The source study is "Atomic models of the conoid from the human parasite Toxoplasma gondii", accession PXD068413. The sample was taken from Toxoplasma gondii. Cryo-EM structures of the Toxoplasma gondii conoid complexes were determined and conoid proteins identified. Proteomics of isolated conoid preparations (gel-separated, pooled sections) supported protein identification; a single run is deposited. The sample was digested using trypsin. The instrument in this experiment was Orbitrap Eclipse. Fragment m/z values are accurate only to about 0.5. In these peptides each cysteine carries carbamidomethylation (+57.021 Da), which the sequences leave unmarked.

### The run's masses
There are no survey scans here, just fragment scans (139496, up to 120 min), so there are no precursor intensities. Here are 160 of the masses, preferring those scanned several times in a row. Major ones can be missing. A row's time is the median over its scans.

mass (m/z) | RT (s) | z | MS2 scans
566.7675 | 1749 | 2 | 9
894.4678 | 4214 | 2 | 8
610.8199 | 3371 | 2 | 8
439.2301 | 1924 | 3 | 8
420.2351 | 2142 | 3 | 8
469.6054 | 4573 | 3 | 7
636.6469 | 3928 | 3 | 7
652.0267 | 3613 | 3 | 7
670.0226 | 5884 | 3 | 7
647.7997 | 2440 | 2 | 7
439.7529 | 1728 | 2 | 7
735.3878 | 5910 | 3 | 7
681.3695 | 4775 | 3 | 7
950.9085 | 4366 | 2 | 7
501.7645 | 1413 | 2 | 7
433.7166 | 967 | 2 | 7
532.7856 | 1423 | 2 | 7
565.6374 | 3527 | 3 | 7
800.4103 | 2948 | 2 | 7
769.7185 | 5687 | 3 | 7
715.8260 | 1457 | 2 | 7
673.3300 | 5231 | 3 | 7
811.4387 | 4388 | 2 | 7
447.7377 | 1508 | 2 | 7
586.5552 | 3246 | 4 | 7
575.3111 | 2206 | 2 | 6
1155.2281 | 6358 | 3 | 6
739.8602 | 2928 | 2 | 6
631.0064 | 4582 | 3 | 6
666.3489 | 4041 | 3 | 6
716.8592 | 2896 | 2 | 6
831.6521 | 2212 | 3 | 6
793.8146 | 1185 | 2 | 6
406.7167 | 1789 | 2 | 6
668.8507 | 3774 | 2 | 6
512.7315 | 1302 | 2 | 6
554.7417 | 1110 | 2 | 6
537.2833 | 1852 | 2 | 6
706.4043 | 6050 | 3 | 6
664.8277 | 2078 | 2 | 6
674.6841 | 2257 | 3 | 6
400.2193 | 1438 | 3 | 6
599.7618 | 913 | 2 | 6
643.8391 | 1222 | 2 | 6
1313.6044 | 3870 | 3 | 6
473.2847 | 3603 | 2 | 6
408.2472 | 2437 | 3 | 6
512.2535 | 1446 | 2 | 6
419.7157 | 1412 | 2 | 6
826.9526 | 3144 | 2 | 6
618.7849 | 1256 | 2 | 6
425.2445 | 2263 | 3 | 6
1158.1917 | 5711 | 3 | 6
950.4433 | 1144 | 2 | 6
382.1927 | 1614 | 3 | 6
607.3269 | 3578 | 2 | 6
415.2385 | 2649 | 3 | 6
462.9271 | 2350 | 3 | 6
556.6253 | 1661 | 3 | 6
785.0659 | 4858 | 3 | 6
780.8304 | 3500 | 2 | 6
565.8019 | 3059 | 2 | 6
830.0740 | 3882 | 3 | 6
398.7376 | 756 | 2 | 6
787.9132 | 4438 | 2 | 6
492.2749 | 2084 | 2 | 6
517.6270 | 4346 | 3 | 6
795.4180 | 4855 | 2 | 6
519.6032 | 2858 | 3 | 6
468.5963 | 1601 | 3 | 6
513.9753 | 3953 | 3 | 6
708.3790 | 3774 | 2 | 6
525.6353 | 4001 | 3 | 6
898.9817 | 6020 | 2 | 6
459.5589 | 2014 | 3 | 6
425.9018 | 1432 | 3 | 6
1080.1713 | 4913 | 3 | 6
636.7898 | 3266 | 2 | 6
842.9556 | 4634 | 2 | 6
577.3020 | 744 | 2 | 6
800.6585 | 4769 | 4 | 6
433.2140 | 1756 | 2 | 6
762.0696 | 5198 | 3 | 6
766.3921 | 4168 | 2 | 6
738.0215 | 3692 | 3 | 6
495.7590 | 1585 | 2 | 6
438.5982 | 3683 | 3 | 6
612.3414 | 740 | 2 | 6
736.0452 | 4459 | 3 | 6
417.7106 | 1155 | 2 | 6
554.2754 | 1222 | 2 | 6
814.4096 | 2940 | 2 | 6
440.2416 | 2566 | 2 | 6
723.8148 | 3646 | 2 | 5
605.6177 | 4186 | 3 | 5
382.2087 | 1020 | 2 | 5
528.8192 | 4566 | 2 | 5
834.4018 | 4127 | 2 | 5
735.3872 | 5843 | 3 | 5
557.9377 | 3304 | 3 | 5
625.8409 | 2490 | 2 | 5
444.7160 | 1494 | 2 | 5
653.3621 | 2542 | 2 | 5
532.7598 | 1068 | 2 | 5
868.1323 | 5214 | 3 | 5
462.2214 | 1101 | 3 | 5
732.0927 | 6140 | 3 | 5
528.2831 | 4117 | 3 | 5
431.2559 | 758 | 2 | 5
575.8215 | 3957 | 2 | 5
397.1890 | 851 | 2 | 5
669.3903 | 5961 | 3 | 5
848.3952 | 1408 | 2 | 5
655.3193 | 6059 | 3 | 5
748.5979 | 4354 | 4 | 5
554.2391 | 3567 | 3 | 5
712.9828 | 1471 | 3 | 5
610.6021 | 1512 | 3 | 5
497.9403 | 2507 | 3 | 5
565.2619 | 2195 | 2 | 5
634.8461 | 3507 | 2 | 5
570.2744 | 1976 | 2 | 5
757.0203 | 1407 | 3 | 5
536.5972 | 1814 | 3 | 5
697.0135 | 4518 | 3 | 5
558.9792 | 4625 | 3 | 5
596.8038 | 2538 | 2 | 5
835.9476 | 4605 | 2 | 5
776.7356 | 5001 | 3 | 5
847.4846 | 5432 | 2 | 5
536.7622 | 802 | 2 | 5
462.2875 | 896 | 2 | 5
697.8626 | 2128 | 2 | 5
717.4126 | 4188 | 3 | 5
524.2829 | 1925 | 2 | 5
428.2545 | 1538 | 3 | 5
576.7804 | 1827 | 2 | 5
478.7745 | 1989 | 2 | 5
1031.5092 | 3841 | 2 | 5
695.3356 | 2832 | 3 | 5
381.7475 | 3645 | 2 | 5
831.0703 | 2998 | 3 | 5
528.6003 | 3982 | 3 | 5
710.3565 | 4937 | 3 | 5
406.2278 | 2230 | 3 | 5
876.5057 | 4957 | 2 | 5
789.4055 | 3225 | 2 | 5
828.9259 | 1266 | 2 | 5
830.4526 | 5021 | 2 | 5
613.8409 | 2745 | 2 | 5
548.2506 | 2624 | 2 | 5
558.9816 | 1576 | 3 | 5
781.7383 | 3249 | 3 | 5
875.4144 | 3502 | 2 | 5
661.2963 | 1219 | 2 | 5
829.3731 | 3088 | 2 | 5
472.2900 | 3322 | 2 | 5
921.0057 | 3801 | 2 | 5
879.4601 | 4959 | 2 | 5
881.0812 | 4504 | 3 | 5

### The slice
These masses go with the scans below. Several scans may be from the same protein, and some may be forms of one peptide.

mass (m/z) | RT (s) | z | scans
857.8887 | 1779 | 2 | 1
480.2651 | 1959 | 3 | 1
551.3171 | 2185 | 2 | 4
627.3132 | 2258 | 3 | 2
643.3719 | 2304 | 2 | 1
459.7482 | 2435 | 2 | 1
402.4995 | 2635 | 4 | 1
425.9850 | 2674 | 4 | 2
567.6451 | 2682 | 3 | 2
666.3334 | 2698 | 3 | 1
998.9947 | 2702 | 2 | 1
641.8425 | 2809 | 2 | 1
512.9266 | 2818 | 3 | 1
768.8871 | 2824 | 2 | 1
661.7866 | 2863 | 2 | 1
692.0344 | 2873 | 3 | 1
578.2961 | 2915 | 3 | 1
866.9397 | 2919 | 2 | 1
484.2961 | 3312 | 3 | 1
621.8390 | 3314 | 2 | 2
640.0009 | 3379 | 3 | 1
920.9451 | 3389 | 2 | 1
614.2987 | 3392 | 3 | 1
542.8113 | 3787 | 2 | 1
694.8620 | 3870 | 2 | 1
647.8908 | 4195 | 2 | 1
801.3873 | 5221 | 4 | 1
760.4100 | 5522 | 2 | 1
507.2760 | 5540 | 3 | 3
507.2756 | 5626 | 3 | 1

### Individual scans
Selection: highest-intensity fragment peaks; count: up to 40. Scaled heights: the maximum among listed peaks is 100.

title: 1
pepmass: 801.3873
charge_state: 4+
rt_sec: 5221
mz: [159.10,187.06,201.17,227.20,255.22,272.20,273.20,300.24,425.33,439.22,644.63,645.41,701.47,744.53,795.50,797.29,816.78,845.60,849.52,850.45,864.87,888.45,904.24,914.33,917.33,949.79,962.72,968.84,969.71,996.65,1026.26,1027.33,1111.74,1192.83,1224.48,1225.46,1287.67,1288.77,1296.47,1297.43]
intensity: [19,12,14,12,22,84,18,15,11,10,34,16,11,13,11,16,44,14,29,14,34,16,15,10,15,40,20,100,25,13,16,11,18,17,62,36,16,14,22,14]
Suggested sequence: WIGPSAGSPEGLEDDKEKYM[+15.9949]FPSVFFPR
Reliability: probable, 90%
Also possible: nothing close
Fragment assignments:
159.10 Imm-W
255.22 y2-NH3
272.20 y2
300.24 b2
425.33 y7 2+
797.29 prec-H2O 4+
816.78 y20 3+
845.60 y21 3+
849.52 y7
850.45 y7 isotope
864.87 y22 3+
888.45 y23 3+
904.24 y14 2+
917.33 y24 3+
949.79 y25 3+
968.84 y26 3+
996.65 y8
1026.26 y16 2+
1224.48 y20 2+
1296.47 y22 2+

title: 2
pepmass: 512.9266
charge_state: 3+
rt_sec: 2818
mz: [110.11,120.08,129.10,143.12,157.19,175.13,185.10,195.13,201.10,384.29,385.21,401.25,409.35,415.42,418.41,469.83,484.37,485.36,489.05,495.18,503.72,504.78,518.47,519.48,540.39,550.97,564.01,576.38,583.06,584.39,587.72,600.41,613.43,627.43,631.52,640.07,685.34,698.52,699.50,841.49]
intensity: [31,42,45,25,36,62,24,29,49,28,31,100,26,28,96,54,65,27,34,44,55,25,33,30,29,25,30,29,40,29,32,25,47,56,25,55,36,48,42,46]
Suggested sequence: EENESLHALLPER
Reliability: confident, 99%
Also possible: nothing close
Fragment assignments:
110.11 Imm-H
157.19 y1-H2O
175.13 y1
384.29 y3-NH3
401.25 y3
409.35 y7-H2O 2+
418.41 y7 2+
518.47 y9 2+
583.06 y10 2+
627.43 y5
640.07 y11 2+
698.52 y6

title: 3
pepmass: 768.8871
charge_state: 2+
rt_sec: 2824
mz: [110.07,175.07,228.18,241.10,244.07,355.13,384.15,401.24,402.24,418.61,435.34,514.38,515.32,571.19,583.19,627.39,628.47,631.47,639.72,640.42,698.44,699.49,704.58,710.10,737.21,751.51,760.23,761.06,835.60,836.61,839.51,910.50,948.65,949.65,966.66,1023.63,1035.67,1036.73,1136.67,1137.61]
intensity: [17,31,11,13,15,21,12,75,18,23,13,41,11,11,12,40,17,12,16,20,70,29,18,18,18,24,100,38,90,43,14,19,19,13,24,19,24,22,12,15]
The same neutral mass as scan 2, at another charge and at about the same time. Shared peaks include that scan's y1, y3, y5, y6, y7 2+ and y10 2+.
Suggested sequence: EENESLHALLPER
Reliability: confident, 99%
Also possible: nothing close
Fragment assignments:
110.07 Imm-H
175.07 y1
241.10 b2-H2O
355.13 b3-H2O
401.24 y3
402.24 y3 isotope
418.61 y7 2+
514.38 y4
515.32 y4 isotope
571.19 b5-H2O
583.19 y10 2+
627.39 y5
628.47 y5 isotope
698.44 y6
699.49 y6 isotope
704.58 y12 2+
760.23 prec-H2O 2+
835.60 y7
836.61 y7 isotope
839.51 b7
910.50 b8
948.65 y8
949.65 y8 isotope
1023.63 b9
1035.67 y9
1136.67 b10

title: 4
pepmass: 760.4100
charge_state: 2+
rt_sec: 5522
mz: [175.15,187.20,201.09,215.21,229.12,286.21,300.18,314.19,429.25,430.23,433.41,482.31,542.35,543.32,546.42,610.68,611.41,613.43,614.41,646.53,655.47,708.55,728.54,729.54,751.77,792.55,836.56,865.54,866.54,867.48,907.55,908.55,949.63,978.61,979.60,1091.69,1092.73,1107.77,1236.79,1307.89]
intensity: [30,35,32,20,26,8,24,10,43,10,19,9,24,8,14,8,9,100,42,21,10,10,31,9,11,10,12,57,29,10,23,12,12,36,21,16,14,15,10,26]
Suggested sequence: DLAELLHDPLLDR
Reliability: confident, 99%
Also possible: nothing close
Fragment assignments:
175.15 y1
201.09 a2
229.12 b2
300.18 b3
429.25 b4
430.23 b4 isotope
433.41 y7 2+
542.35 b5
543.32 b5 isotope
546.42 y9 2+
613.43 y5
614.41 y5 isotope
646.53 y11 2+
655.47 b6
728.54 y6
729.54 y6 isotope
751.77 prec-H2O 2+
792.55 b7
865.54 y7
866.54 y7 isotope
907.55 b8
908.55 b8 isotope
978.61 y8
979.60 y8 isotope
1091.69 y9
1092.73 y9 isotope

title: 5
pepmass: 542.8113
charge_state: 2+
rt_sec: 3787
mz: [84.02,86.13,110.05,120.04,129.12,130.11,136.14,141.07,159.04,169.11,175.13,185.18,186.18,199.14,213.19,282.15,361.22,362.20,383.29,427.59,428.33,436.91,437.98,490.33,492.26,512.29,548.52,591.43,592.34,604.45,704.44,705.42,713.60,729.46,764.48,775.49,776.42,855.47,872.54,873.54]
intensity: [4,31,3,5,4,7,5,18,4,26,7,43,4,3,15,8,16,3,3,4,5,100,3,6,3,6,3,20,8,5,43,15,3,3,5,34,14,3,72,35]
Suggested sequence: IVPALTEWR
Reliability: confident, 99%
Also possible: nothing close
Fragment assignments:
159.04 Imm-W
175.13 y1
185.18 a2
213.19 b2
282.15 a3
361.22 y2
362.20 y2 isotope
436.91 y7 2+
490.33 y3
591.43 y4
592.34 y4 isotope
704.44 y5
705.42 y5 isotope
775.49 y6
776.42 y6 isotope
855.47 y7-NH3
872.54 y7
873.54 y7 isotope

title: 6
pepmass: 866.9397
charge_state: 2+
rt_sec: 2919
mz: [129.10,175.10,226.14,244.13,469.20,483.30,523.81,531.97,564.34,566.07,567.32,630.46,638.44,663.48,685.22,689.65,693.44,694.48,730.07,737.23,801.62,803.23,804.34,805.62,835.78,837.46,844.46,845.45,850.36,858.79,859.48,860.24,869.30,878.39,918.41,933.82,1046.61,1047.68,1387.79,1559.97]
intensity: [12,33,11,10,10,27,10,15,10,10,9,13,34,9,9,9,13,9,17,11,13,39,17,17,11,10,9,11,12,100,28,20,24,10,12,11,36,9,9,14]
Suggested sequence: ETVEAERDSLVSLER
Reliability: probable, 85%
Also possible: something unlisted, unlikely, 15%
Fragment assignments:
175.10 y1
693.44 y12-H2O 2+
803.23 y7
804.34 y7 isotope
858.79 prec-NH3 2+
918.41 y8

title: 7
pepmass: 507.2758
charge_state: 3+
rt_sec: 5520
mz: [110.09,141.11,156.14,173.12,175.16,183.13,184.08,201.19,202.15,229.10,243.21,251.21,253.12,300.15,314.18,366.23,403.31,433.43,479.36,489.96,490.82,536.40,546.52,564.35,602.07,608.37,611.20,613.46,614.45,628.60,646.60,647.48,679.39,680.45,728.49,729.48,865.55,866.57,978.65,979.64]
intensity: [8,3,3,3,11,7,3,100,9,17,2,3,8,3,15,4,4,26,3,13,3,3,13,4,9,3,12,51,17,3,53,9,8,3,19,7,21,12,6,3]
The same neutral mass as scan 4, at another charge and at about the same time. Shared peaks include that scan's y1, y5, y6, y7, y7 2+, y8, y9 2+ and y11 2+.
Suggested sequence: DLAELLHDPLLDR
Reliability: confident, 99%
Also possible: nothing close
Fragment assignments:
110.09 Imm-H
175.16 y1
201.19 a2
229.10 b2
300.15 b3
403.31 y3
433.43 y7 2+
489.96 y8 2+
546.52 y9 2+
602.07 y10-H2O 2+
611.20 y10 2+
613.46 y5
614.45 y5 isotope
646.60 y11 2+
728.49 y6
729.48 y6 isotope
865.55 y7
866.57 y7 isotope
978.65 y8
979.64 y8 isotope

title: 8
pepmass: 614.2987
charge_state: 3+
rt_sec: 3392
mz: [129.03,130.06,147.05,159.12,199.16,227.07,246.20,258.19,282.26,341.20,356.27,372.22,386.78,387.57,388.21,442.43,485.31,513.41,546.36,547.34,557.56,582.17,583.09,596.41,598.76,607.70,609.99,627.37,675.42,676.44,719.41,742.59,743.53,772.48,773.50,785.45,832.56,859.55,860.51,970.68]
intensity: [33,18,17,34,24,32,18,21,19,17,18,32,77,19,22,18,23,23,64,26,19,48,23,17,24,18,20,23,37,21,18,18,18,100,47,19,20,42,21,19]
Suggested sequence: AAAWLGGPEESPEGTGVGR
Reliability: probable, 90%
Also possible: nothing close
Fragment assignments:
159.12 Imm-W
372.22 a4
386.78 y8 2+
388.21 y4
485.31 a5
513.41 b5
546.36 y6
547.34 y6 isotope
627.37 b7
675.42 y7
676.44 y7 isotope
772.48 y8
773.50 y8 isotope
859.55 y9
860.51 y9 isotope

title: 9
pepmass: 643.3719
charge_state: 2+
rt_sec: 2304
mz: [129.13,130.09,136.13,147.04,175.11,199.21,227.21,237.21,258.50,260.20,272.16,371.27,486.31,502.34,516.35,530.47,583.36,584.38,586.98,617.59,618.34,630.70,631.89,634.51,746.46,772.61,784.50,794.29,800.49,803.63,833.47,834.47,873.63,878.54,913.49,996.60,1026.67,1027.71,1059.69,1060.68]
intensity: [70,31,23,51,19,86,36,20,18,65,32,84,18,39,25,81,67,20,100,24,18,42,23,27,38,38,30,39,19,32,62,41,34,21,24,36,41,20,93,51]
Suggested sequence: LLGEKQDLELK
Reliability: confident, 99%
Also possible: nothing close
Fragment assignments:
129.13 y1-H2O
147.04 y1
199.21 a2
227.21 b2
260.20 y2
502.34 y4
530.47 y9 2+
586.98 y10 2+
617.59 y5
634.51 prec-H2O 2+
784.50 b7
873.63 y7
1026.67 b9
1027.71 b9 isotope
1059.69 y9
1060.68 y9 isotope

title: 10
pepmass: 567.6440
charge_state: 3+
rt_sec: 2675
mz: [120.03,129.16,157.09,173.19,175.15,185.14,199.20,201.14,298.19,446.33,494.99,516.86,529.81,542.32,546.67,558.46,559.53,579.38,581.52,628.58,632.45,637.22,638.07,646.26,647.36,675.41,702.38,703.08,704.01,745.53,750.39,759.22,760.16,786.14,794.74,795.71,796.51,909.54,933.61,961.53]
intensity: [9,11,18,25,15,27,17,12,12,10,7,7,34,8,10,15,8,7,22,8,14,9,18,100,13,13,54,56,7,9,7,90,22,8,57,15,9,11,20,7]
Suggested sequence: LALIEEEIDSEKRR
Reliability: confident, 99%
Also possible: nothing close
Fragment assignments:
157.09 a2 or y1-H2O
175.15 y1
185.14 b2
298.19 b3
516.86 y8 2+
581.52 y9 2+
646.26 y10 2+
675.41 y5
702.38 y11 2+
759.22 y12 2+
794.74 y13 2+

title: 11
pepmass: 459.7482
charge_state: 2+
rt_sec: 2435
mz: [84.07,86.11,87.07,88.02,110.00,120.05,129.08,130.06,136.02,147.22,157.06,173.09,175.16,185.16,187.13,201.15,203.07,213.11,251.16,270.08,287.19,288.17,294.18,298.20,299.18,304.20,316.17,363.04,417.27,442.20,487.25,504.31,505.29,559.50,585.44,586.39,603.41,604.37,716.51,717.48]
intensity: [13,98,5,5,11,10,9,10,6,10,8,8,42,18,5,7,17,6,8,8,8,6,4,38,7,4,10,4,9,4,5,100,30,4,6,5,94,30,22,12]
Suggested sequence: DSLVSLER
Reliability: confident, 99%
Also possible: nothing close
Fragment assignments:
86.11 Imm-L/I
157.06 y1-H2O
175.16 y1
185.16 b2-H2O
203.07 b2
287.19 y2-NH3
298.20 b3-H2O
304.20 y2
316.17 b3
417.27 y3
487.25 y4-NH3
504.31 y4
505.29 y4 isotope
585.44 y5-H2O
603.41 y5
604.37 y5 isotope
716.51 y6
717.48 y6 isotope

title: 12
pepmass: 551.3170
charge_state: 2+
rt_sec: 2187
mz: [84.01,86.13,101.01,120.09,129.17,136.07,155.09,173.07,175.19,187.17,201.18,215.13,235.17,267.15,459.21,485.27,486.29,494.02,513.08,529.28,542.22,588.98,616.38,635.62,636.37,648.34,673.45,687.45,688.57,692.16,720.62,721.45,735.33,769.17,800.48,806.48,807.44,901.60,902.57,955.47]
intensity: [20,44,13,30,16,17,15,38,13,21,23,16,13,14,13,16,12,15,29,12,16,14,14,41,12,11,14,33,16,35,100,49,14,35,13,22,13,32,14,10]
Suggested sequence: TVTLASPVGTR
Reliability: confident, 99%
Also possible: nothing close
Fragment assignments:
86.13 Imm-L/I
173.07 a2
175.19 y1
201.18 b2
529.28 y5
542.22 prec-H2O 2+
616.38 y6
687.45 y7
688.57 y7 isotope
800.48 y8
901.60 y9
902.57 y9 isotope

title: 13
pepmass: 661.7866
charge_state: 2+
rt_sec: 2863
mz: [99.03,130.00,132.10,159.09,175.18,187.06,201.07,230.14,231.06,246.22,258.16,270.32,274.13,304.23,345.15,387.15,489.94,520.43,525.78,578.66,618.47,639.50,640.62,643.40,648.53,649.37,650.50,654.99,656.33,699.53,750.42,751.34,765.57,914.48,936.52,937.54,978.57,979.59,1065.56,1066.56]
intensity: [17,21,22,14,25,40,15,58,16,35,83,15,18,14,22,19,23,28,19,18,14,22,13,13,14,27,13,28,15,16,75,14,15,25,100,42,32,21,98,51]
Suggested sequence: AWEWTESEER
Reliability: confident, 99%
Also possible: nothing close
Fragment assignments:
159.09 Imm-W
175.18 y1
230.14 a2
258.16 b2
304.23 y2
387.15 b3
520.43 y4
649.37 y5
650.50 y5 isotope
656.33 b5-H2O
750.42 y6
751.34 y6 isotope
936.52 y7
937.54 y7 isotope
1065.56 y8
1066.56 y8 isotope

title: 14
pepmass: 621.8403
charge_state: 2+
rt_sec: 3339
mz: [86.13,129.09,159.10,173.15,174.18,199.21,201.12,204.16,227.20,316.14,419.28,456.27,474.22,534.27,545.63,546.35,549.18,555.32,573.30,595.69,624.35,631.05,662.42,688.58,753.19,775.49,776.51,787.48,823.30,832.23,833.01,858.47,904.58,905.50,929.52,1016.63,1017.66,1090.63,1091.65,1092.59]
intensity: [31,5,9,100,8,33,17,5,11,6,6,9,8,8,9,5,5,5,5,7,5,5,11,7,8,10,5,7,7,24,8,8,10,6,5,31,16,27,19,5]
Suggested sequence: LISAAYLNSYK
Reliability: confident, 99%
Also possible: nothing close
Fragment assignments:
129.09 y1-H2O
199.21 a2
227.20 b2
456.27 b5
624.35 y5
787.48 y6
858.47 y7
929.52 y8
1016.63 y9
1017.66 y9 isotope

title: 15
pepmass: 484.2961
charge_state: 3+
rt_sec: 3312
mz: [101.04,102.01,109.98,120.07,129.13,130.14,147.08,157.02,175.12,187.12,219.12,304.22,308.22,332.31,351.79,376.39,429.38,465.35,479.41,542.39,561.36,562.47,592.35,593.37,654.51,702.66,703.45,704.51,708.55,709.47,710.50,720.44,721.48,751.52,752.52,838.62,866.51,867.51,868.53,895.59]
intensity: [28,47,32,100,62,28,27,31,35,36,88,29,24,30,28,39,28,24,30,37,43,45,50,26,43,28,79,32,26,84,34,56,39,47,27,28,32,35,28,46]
Suggested sequence: RQSGLASPPLALIK
Reliability: confident, 99%
Also possible: nothing close
Fragment assignments:
129.13 a1 or y1-H2O
147.08 y1
376.39 y7 2+
429.38 b4
542.39 b5
654.51 y6
751.52 y7
752.52 y7 isotope
838.62 y8

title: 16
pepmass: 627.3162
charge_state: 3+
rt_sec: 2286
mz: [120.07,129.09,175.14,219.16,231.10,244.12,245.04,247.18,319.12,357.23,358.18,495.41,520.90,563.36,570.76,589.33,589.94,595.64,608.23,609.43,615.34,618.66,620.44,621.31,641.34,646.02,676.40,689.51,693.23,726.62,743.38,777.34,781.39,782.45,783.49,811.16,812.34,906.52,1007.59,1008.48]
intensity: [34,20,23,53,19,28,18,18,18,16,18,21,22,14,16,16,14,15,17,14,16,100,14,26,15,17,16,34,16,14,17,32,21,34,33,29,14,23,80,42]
Suggested sequence: EENESLHALLPEREGR selected as M+1
Reliability: likely, 65%
Also possible: something unlisted, unlikely, 35%
Fragment assignments:
175.14 y1
231.10 a2
520.90 y9 2+
589.33 y10 2+ or b5
621.31 prec-H2O 3+
646.02 y11 2+
689.51 y12 2+
743.38 y6
811.16 y14 2+

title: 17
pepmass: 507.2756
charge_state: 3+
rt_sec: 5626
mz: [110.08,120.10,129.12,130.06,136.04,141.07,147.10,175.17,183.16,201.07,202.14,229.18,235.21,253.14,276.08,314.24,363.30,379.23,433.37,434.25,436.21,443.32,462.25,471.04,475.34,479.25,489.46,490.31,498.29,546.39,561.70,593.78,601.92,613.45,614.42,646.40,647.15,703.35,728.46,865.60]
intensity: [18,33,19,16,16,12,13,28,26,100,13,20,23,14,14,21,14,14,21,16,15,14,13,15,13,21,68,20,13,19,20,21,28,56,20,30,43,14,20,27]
Same neutral mass as scan 4, in a different charge state, but 2 min later. The peaks in common include that scan's b2, y1, y5, y6, y7, y7 2+, y9 2+ and y11 2+.
Suggested sequence: DLAELLHDPLLDR
Reliability: confident, 99%
Also possible: nothing close
Fragment assignments:
110.08 Imm-H
175.17 y1
201.07 a2
229.18 b2
433.37 y7 2+
546.39 y9 2+
601.92 y10-H2O 2+
613.45 y5
614.42 y5 isotope
646.40 y11 2+
728.46 y6
865.60 y7

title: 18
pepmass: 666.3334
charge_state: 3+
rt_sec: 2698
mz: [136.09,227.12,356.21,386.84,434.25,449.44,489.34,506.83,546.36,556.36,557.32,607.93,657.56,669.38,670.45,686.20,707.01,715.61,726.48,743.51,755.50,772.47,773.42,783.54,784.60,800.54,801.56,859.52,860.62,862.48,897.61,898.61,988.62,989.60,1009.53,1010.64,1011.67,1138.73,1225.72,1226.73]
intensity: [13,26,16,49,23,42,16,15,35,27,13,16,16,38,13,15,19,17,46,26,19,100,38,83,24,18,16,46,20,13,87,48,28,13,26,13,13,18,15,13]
Against scan 8, this peptide measures about 156.10 Da heavier. Shared peaks include that scan's y6, y8, y8 2+ and y9. Shifted by that mass: scan 8's b5 to 669.38 (b6 here), b7 to 783.54 (b8 here).
Suggested sequence: RAAAWLGGPEESPEGTGVGR
Reliability: probable, 90%
Also possible: nothing close
Fragment assignments:
386.84 y8 2+
489.34 y5
546.36 y6
556.36 b5
557.32 b5 isotope
607.93 y12 2+
669.38 b6
670.45 b6 isotope
726.48 b7 or b14 2+
772.47 y8
773.42 y8 isotope
783.54 b8
784.60 b8 isotope
859.52 y9
860.62 y9 isotope
862.48 b9-H2O
988.62 y10
989.60 y10 isotope
1009.53 b10
1010.64 b10 isotope
1138.73 b11
1225.72 b12
1226.73 b12 isotope

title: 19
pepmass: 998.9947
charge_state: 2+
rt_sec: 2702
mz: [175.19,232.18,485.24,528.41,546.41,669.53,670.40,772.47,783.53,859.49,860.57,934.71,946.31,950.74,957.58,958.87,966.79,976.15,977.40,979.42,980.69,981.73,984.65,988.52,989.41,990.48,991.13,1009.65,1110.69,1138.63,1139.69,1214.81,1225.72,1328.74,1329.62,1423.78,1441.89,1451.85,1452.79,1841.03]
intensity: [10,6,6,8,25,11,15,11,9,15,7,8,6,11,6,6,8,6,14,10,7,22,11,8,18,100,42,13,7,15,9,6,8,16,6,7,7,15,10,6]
Same neutral mass as scan 18, at another charge and at about the same time. Shared peaks include scan 18's b8, b10, b11, b12, y6, y8, y9 and y10.
Suggested sequence: RAAAWLGGPEESPEGTGVGR
Reliability: confident, 99%
Also possible: nothing close
Fragment assignments:
175.19 y1
232.18 y2
528.41 a5 or y6-H2O
546.41 y6
669.53 b6
772.47 y8
783.53 b8
859.49 y9
860.57 y9 isotope
988.52 y10
990.48 prec-H2O 2+
1009.65 b10
1110.69 a11
1138.63 b11
1139.69 b11 isotope
1214.81 y12
1225.72 b12
1328.74 y14
1329.62 y14 isotope
1441.89 y15
1451.85 b14
1452.79 b14 isotope
1841.03 y19

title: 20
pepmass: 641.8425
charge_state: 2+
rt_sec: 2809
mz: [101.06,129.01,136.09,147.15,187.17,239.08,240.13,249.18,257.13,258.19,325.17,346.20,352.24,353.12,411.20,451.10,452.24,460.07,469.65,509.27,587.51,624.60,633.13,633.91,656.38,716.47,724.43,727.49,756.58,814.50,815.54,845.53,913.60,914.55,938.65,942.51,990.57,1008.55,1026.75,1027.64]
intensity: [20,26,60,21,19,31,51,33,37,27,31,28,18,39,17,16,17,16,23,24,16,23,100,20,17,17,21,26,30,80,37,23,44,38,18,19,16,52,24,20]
Suggested sequence: QQIVSAFYAQK
Reliability: confident, 99%
Also possible: nothing close
Fragment assignments:
101.06 a1
136.09 Imm-Y
147.15 y1
239.08 b2-H2O
240.13 b2-NH3
257.13 b2
346.20 y3
352.24 b3-H2O
353.12 b3-NH3
452.24 b4-NH3
509.27 y4
633.13 prec-H2O 2+
656.38 y5
727.49 y6
814.50 y7
815.54 y7 isotope
913.60 y8
990.57 b9-H2O
1008.55 b9
1026.75 y9

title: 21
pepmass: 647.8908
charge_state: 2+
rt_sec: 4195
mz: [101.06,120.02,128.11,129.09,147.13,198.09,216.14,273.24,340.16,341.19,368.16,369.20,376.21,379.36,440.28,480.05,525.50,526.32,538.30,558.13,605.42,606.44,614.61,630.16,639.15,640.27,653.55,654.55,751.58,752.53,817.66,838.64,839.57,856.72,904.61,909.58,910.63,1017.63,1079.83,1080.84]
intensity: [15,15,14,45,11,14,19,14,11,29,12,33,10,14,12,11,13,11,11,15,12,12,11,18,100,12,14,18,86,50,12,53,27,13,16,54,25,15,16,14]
Compared with scan 15, this peptide measures about 156.10 Da lighter. Shared peaks include that scan's y1, y6, y7 and y8. Moved by the same mass: scan 15's b4 to 273.24 (b3 here).
Suggested sequence: QSGLASPPLALIK
Reliability: confident, 99%
Also possible: nothing close
Fragment assignments:
101.06 a1
129.09 y1-H2O
147.13 y1
198.09 b2-H2O
216.14 b2
273.24 b3
369.20 b4-NH3
440.28 b5-NH3
639.15 prec-H2O 2+
654.55 y6
751.58 y7
752.53 y7 isotope
838.64 y8
839.57 y8 isotope
904.61 b10-H2O
909.58 y9
910.63 y9 isotope
1017.63 b11-H2O
1079.83 y11
1080.84 y11 isotope

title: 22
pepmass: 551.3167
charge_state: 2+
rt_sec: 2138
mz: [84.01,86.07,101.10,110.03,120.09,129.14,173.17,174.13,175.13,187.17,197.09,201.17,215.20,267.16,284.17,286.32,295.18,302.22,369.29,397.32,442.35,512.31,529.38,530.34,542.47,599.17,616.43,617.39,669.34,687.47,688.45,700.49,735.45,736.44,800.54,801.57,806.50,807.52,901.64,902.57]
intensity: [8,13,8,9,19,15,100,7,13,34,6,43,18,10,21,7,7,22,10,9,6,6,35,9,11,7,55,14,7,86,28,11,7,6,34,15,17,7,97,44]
The same precursor as scan 12. Shared peaks include that scan's b2, y1, y5, y6, y7, y8 and y9.
Suggested sequence: TVTLASPVGTR
Reliability: confident, 99%
Also possible: nothing close
Fragment assignments:
86.07 Imm-L/I
173.17 a2
175.13 y1
201.17 b2
284.17 b3-H2O
302.22 b3
397.32 b4-H2O
442.35 y9-H2O 2+
512.31 y5-NH3
529.38 y5
530.34 y5 isotope
542.47 prec-H2O 2+
616.43 y6
617.39 y6 isotope
669.34 y7-H2O
687.47 y7
688.45 y7 isotope
800.54 y8
801.57 y8 isotope
901.64 y9
902.57 y9 isotope

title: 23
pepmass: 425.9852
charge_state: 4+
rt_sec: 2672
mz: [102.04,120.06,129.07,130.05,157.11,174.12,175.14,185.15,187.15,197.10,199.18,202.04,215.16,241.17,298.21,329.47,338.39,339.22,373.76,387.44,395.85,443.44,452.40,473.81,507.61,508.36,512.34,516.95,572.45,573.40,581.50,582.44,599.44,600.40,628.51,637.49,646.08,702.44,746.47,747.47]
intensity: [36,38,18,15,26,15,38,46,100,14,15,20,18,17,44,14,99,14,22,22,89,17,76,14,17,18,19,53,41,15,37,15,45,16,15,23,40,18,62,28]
Same neutral mass as scan 10, at another charge and at about the same time. Shared peaks include that scan's b2, b3, y1, y8 2+, y9 2+, y10 2+ and y11 2+.
Suggested sequence: LALIEEEIDSEKRR
Reliability: confident, 99%
Also possible: nothing close
Fragment assignments:
157.11 a2 or y1-H2O
175.14 y1
185.15 b2
298.21 b3
338.39 y5 2+
395.85 y6 2+
443.44 y7-H2O 2+
452.40 y7 2+
512.34 a5
516.95 y8 2+
581.50 y9 2+
646.08 y10 2+
702.44 y11 2+

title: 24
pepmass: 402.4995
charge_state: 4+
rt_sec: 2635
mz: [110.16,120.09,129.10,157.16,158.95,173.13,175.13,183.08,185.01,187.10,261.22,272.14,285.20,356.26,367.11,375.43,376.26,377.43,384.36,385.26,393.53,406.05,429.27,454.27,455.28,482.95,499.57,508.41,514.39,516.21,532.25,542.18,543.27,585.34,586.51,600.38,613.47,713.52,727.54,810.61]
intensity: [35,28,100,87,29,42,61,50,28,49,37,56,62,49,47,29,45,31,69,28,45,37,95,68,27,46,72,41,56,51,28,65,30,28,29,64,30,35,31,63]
Relative to scan 15, the neutral mass is about 156.10 Da heavier. The peaks in common include scan 15's b4. Moved by the same mass, divided by the ion's charge: that scan's y6 to 810.61 (y7 here), y7 2+ to 454.27 (y8 2+ here).
Suggested sequence: RQSGLASPPLALIKR
Reliability: probable, 95%
Also possible: nothing close
Fragment assignments:
129.10 a1
157.16 y1-H2O
175.13 y1
285.20 b2
356.26 y10 3+
406.05 y7 2+
429.27 b4
454.27 y8 2+
585.34 a6
600.38 y5
613.47 b6
713.52 y6
810.61 y7

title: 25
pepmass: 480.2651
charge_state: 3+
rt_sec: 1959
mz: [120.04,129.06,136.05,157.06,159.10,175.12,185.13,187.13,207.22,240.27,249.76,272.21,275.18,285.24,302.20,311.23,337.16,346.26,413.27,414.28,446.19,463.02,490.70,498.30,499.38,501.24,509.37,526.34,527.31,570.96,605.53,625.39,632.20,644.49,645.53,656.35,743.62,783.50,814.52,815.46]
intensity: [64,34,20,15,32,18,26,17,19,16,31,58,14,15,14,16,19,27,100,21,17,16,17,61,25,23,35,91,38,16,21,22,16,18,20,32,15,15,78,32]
Relative to scan 20, this peptide measures about 156.10 Da heavier. The peaks in common include that scan's y3, y4, y5 and y7. Moved by the same mass: scan 20's b2 to 413.27 (b3 here).
Suggested sequence: RQQIVSAFYAQK
Reliability: confident, 99%
Also possible: nothing close
Fragment assignments:
120.04 Imm-F
129.06 a1 or y1-H2O
136.05 Imm-Y
207.22 b3 2+
275.18 y2
285.24 b2
346.26 y3
413.27 b3
414.28 b3 isotope
509.37 y4
526.34 b4
527.31 b4 isotope
625.39 b5
656.35 y5
783.50 b7
814.52 y7
815.46 y7 isotope

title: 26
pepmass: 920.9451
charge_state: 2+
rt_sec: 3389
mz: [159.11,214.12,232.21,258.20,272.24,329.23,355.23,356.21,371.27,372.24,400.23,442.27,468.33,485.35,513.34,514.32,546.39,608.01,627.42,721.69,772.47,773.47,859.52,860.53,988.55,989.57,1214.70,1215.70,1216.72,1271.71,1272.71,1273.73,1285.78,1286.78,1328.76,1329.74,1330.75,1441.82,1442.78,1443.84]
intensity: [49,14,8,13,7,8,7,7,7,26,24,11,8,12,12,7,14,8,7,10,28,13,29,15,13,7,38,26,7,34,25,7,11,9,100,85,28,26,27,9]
Same neutral mass as scan 8, in a different charge state and at about the same time. Shared peaks include that scan's b5, b7, y6, y8 and y9.
Suggested sequence: AAAWLGGPEESPEGTGVGR
Reliability: confident, 99%
Also possible: nothing close
Fragment assignments:
159.11 Imm-W
214.12 b3
232.21 y2
371.27 y4-NH3
372.24 a4
400.23 b4
485.35 a5
513.34 b5
546.39 y6
608.01 y12 2+
627.42 b7
721.69 y15 2+
772.47 y8
773.47 y8 isotope
859.52 y9
860.53 y9 isotope
988.55 y10
989.57 y10 isotope
1214.70 y12
1215.70 y12 isotope
1271.71 y13
1272.71 y13 isotope
1328.76 y14
1329.74 y14 isotope
1441.82 y15
1442.78 y15 isotope

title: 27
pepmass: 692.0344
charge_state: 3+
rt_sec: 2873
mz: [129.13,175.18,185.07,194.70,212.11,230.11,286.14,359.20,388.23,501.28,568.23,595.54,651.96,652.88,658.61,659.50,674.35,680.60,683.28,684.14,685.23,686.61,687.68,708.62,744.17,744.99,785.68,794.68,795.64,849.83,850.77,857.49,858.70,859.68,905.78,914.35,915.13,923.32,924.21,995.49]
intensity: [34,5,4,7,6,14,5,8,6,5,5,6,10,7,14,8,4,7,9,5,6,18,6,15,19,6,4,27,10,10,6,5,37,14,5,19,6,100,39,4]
Suggested sequence: TKEQTALISALSEQADGRR
Reliability: confident, 99%
Also possible: nothing close
Fragment assignments:
175.18 y1
194.70 y3 2+
212.11 b2-H2O
230.11 b2
359.20 b3
388.23 y3
595.54 y11 2+
651.96 y12 2+
658.61 y18 3+
708.62 y13 2+
744.17 y14 2+
794.68 y15 2+
849.83 y16-H2O 2+ or y16-NH3 2+
857.49 a8
858.70 y16 2+
914.35 y17-H2O 2+ or y17-NH3 2+
923.32 y17 2+

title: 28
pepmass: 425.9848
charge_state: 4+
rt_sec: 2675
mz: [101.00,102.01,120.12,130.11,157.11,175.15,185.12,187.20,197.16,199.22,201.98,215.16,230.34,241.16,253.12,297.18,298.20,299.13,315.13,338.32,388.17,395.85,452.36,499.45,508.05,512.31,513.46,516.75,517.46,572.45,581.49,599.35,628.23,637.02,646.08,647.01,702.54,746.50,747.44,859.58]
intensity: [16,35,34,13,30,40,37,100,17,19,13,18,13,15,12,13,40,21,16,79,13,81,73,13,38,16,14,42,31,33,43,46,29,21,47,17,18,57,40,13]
Same neutral mass as scan 10, at another charge and at about the same time. Shared peaks include that scan's b2, b3, y1, y8 2+, y9 2+, y10 2+ and y11 2+.
Suggested sequence: LALIEEEIDSEKRR
Reliability: confident, 99%
Also possible: nothing close
Fragment assignments:
157.11 a2 or y1-H2O
175.15 y1
185.12 b2
230.34 y3 2+
298.20 b3
338.32 y5 2+
388.17 y9 3+
395.85 y6 2+
452.36 y7 2+
512.31 a5
516.75 y8 2+
581.49 y9 2+
637.02 y10-H2O 2+
646.08 y10 2+
702.54 y11 2+

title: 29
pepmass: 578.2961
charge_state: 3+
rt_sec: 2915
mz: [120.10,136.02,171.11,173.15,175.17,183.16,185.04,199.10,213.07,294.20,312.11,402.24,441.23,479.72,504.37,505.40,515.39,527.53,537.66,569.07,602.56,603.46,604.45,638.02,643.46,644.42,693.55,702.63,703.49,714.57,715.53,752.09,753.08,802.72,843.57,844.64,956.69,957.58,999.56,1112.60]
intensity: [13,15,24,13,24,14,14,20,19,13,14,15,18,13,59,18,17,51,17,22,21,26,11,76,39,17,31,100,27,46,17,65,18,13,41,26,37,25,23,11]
Compared with scan 11, this peptide measures about 814.38 Da heavier. Recurring here: scan 11's y1, y4 and y5.
Suggested sequence: ETVEAERDSLVSLER
Reliability: confident, 99%
Also possible: nothing close
Fragment assignments:
175.17 y1
213.07 b2-H2O
312.11 b3-H2O
402.24 y7 2+ or y10 3+
441.23 b4-H2O
504.37 y4
505.40 y4 isotope
602.56 y10 2+
603.46 y5
604.45 y5 isotope
638.02 y11 2+
693.55 y12-H2O 2+
702.63 y12 2+
752.09 y13 2+
802.72 y14 2+
999.56 b9-H2O
1112.60 b10-H2O

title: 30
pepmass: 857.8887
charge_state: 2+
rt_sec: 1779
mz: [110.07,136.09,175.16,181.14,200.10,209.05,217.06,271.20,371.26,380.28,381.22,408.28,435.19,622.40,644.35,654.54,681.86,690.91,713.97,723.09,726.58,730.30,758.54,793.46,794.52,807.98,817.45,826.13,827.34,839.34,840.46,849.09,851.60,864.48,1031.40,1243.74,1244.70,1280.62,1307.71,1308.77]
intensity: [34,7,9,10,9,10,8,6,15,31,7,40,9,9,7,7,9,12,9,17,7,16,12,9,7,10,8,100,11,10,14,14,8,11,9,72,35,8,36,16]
Suggested sequence: AQAHPDDETLSDIM[+15.9949]R
Reliability: probable, 90%
Also possible: nothing close
Fragment assignments:
110.07 Imm-H
175.16 y1
200.10 b2
271.20 b3
380.28 a4
408.28 b4
435.19 y3
654.54 y11 2+
713.97 y12-H2O 2+
723.09 y12 2+
758.54 y13 2+
849.09 prec-H2O 2+
851.60 y7
864.48 b8
1280.62 b12
1307.71 y11
1308.77 y11 isotope

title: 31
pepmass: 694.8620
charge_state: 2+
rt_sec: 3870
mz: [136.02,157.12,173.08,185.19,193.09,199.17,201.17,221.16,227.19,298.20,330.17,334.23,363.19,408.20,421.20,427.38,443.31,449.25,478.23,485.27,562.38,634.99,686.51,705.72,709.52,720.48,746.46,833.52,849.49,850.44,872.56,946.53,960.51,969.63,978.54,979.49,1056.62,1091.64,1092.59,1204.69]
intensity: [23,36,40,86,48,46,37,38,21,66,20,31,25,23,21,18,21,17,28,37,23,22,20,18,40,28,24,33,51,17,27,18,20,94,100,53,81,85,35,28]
Relative to scan 10, this peptide measures about 312.20 Da lighter. Recurring here: scan 10's b2 and b3. Shifted by that mass: that scan's y5 to 363.19 (y3 here).
Suggested sequence: LALIEEEIDSEK
Reliability: confident, 99%
Also possible: nothing close
Fragment assignments:
157.12 a2
185.19 b2
298.20 b3
363.19 y3
478.23 y4
720.48 y6
849.49 y7
850.44 y7 isotope
960.51 y8-H2O
978.54 y8
979.49 y8 isotope
1091.64 y9
1092.59 y9 isotope
1204.69 y10

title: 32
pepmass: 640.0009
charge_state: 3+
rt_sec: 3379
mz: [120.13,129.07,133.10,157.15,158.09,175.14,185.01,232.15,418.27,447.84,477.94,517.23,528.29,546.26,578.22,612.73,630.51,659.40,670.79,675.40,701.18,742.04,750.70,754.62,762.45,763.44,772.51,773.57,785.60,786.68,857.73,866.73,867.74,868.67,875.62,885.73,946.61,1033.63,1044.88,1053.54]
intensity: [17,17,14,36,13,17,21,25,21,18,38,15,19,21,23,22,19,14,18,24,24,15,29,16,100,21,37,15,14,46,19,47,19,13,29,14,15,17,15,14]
Against scan 27, the neutral mass is about 156.10 Da lighter. Shared peaks include scan 27's y1. Moved by the same mass, divided by the ion's charge: that scan's y3 to 232.15 (y2 here), y11 2+ to 517.23 (y10 2+ here), y13 2+ to 630.51 (y12 2+ here).
Suggested sequence: TKEQTALISALSEQADGR
Reliability: confident, 99%
Also possible: nothing close
Fragment assignments:
157.15 y1-H2O
175.14 y1
232.15 y2
418.27 y4
477.94 b9-H2O 2+
517.23 y10 2+
528.29 y5-H2O
546.26 y5
630.51 y12 2+
659.40 b6
675.40 y6
742.04 b14-H2O 2+
762.45 y7
763.44 y7 isotope
772.51 b7
773.57 b7 isotope
786.68 b15 2+
875.62 y8
885.73 b8
946.61 y9
1033.63 y10

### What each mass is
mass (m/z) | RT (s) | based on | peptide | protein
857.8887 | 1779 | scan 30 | AQAHPDDETLSDIM[+15.9949]R | Uncharacterized protein (S8F8Q9)
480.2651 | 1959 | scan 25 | RQQIVSAFYAQK | Uncharacterized protein (S8F8Q9)
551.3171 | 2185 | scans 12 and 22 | TVTLASPVGTR | Uncharacterized protein (S8F8Q9)
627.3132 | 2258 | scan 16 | EENESLHALLPEREGR selected as M+1 (uncertain) | Uncharacterized protein (S8F8Q9), if the peptide is right
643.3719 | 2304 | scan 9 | LLGEKQDLELK | Uncharacterized protein (S8F8Q9)
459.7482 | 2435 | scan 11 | DSLVSLER | Uncharacterized protein (S8F8Q9)
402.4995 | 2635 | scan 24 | RQSGLASPPLALIKR | Uncharacterized protein (S8F8Q9)
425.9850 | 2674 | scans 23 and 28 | LALIEEEIDSEKRR | Uncharacterized protein (S8F8Q9)
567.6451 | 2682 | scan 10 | LALIEEEIDSEKRR | Uncharacterized protein (S8F8Q9)
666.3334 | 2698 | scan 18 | RAAAWLGGPEESPEGTGVGR | Uncharacterized protein (S8F8Q9)
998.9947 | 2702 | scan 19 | RAAAWLGGPEESPEGTGVGR | Uncharacterized protein (S8F8Q9)
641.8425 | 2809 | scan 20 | QQIVSAFYAQK | Uncharacterized protein (S8F8Q9)
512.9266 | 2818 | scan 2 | EENESLHALLPER | Uncharacterized protein (S8F8Q9)
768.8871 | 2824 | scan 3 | EENESLHALLPER | Uncharacterized protein (S8F8Q9)
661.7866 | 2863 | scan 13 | AWEWTESEER | Uncharacterized protein (S8F8Q9)
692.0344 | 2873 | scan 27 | TKEQTALISALSEQADGRR | Uncharacterized protein (S8F8Q9)
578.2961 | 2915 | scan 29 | ETVEAERDSLVSLER | Uncharacterized protein (S8F8Q9)
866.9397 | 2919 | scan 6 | ETVEAERDSLVSLER | Uncharacterized protein (S8F8Q9)
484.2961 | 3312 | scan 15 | RQSGLASPPLALIK | Uncharacterized protein (S8F8Q9)
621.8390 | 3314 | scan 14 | LISAAYLNSYK | Uncharacterized protein (S8F8Q9)
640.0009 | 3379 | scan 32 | TKEQTALISALSEQADGR | Uncharacterized protein (S8F8Q9)
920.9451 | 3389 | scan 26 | AAAWLGGPEESPEGTGVGR | Uncharacterized protein (S8F8Q9)
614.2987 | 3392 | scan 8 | AAAWLGGPEESPEGTGVGR | Uncharacterized protein (S8F8Q9)
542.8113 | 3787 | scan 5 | IVPALTEWR | Uncharacterized protein (S8F8Q9)
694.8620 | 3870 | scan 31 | LALIEEEIDSEK | Uncharacterized protein (S8F8Q9)
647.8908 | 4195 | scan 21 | QSGLASPPLALIK | Uncharacterized protein (S8F8Q9)
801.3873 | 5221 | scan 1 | WIGPSAGSPEGLEDDKEKYM[+15.9949]FPSVFFPR | Uncharacterized protein (S8F8Q9)
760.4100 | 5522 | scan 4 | DLAELLHDPLLDR | Uncharacterized protein (S8F8Q9)
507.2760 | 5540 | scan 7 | DLAELLHDPLLDR | Uncharacterized protein (S8F8Q9)
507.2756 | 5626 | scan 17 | DLAELLHDPLLDR | Uncharacterized protein (S8F8Q9)

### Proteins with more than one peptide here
- Scans 1, 2, 3, 4, 5, 6, 7, 8, 9, 10, 11, 12, 13, 14, 15, 17, 18, 19, 20, 21, 22, 23, 24, 25, 26, 27, 28, 29, 30, 31 and 32: 22 peptides of Uncharacterized protein (TGME49_220370, S8F8Q9). These scans cover residues 477-504, 507-532, 636-659, 672-685, 698-710, 725-745, 760-778, 852-862, 895-909, 926-938 and 962-992 of its 1207 residues. Scan 16 may belong here too.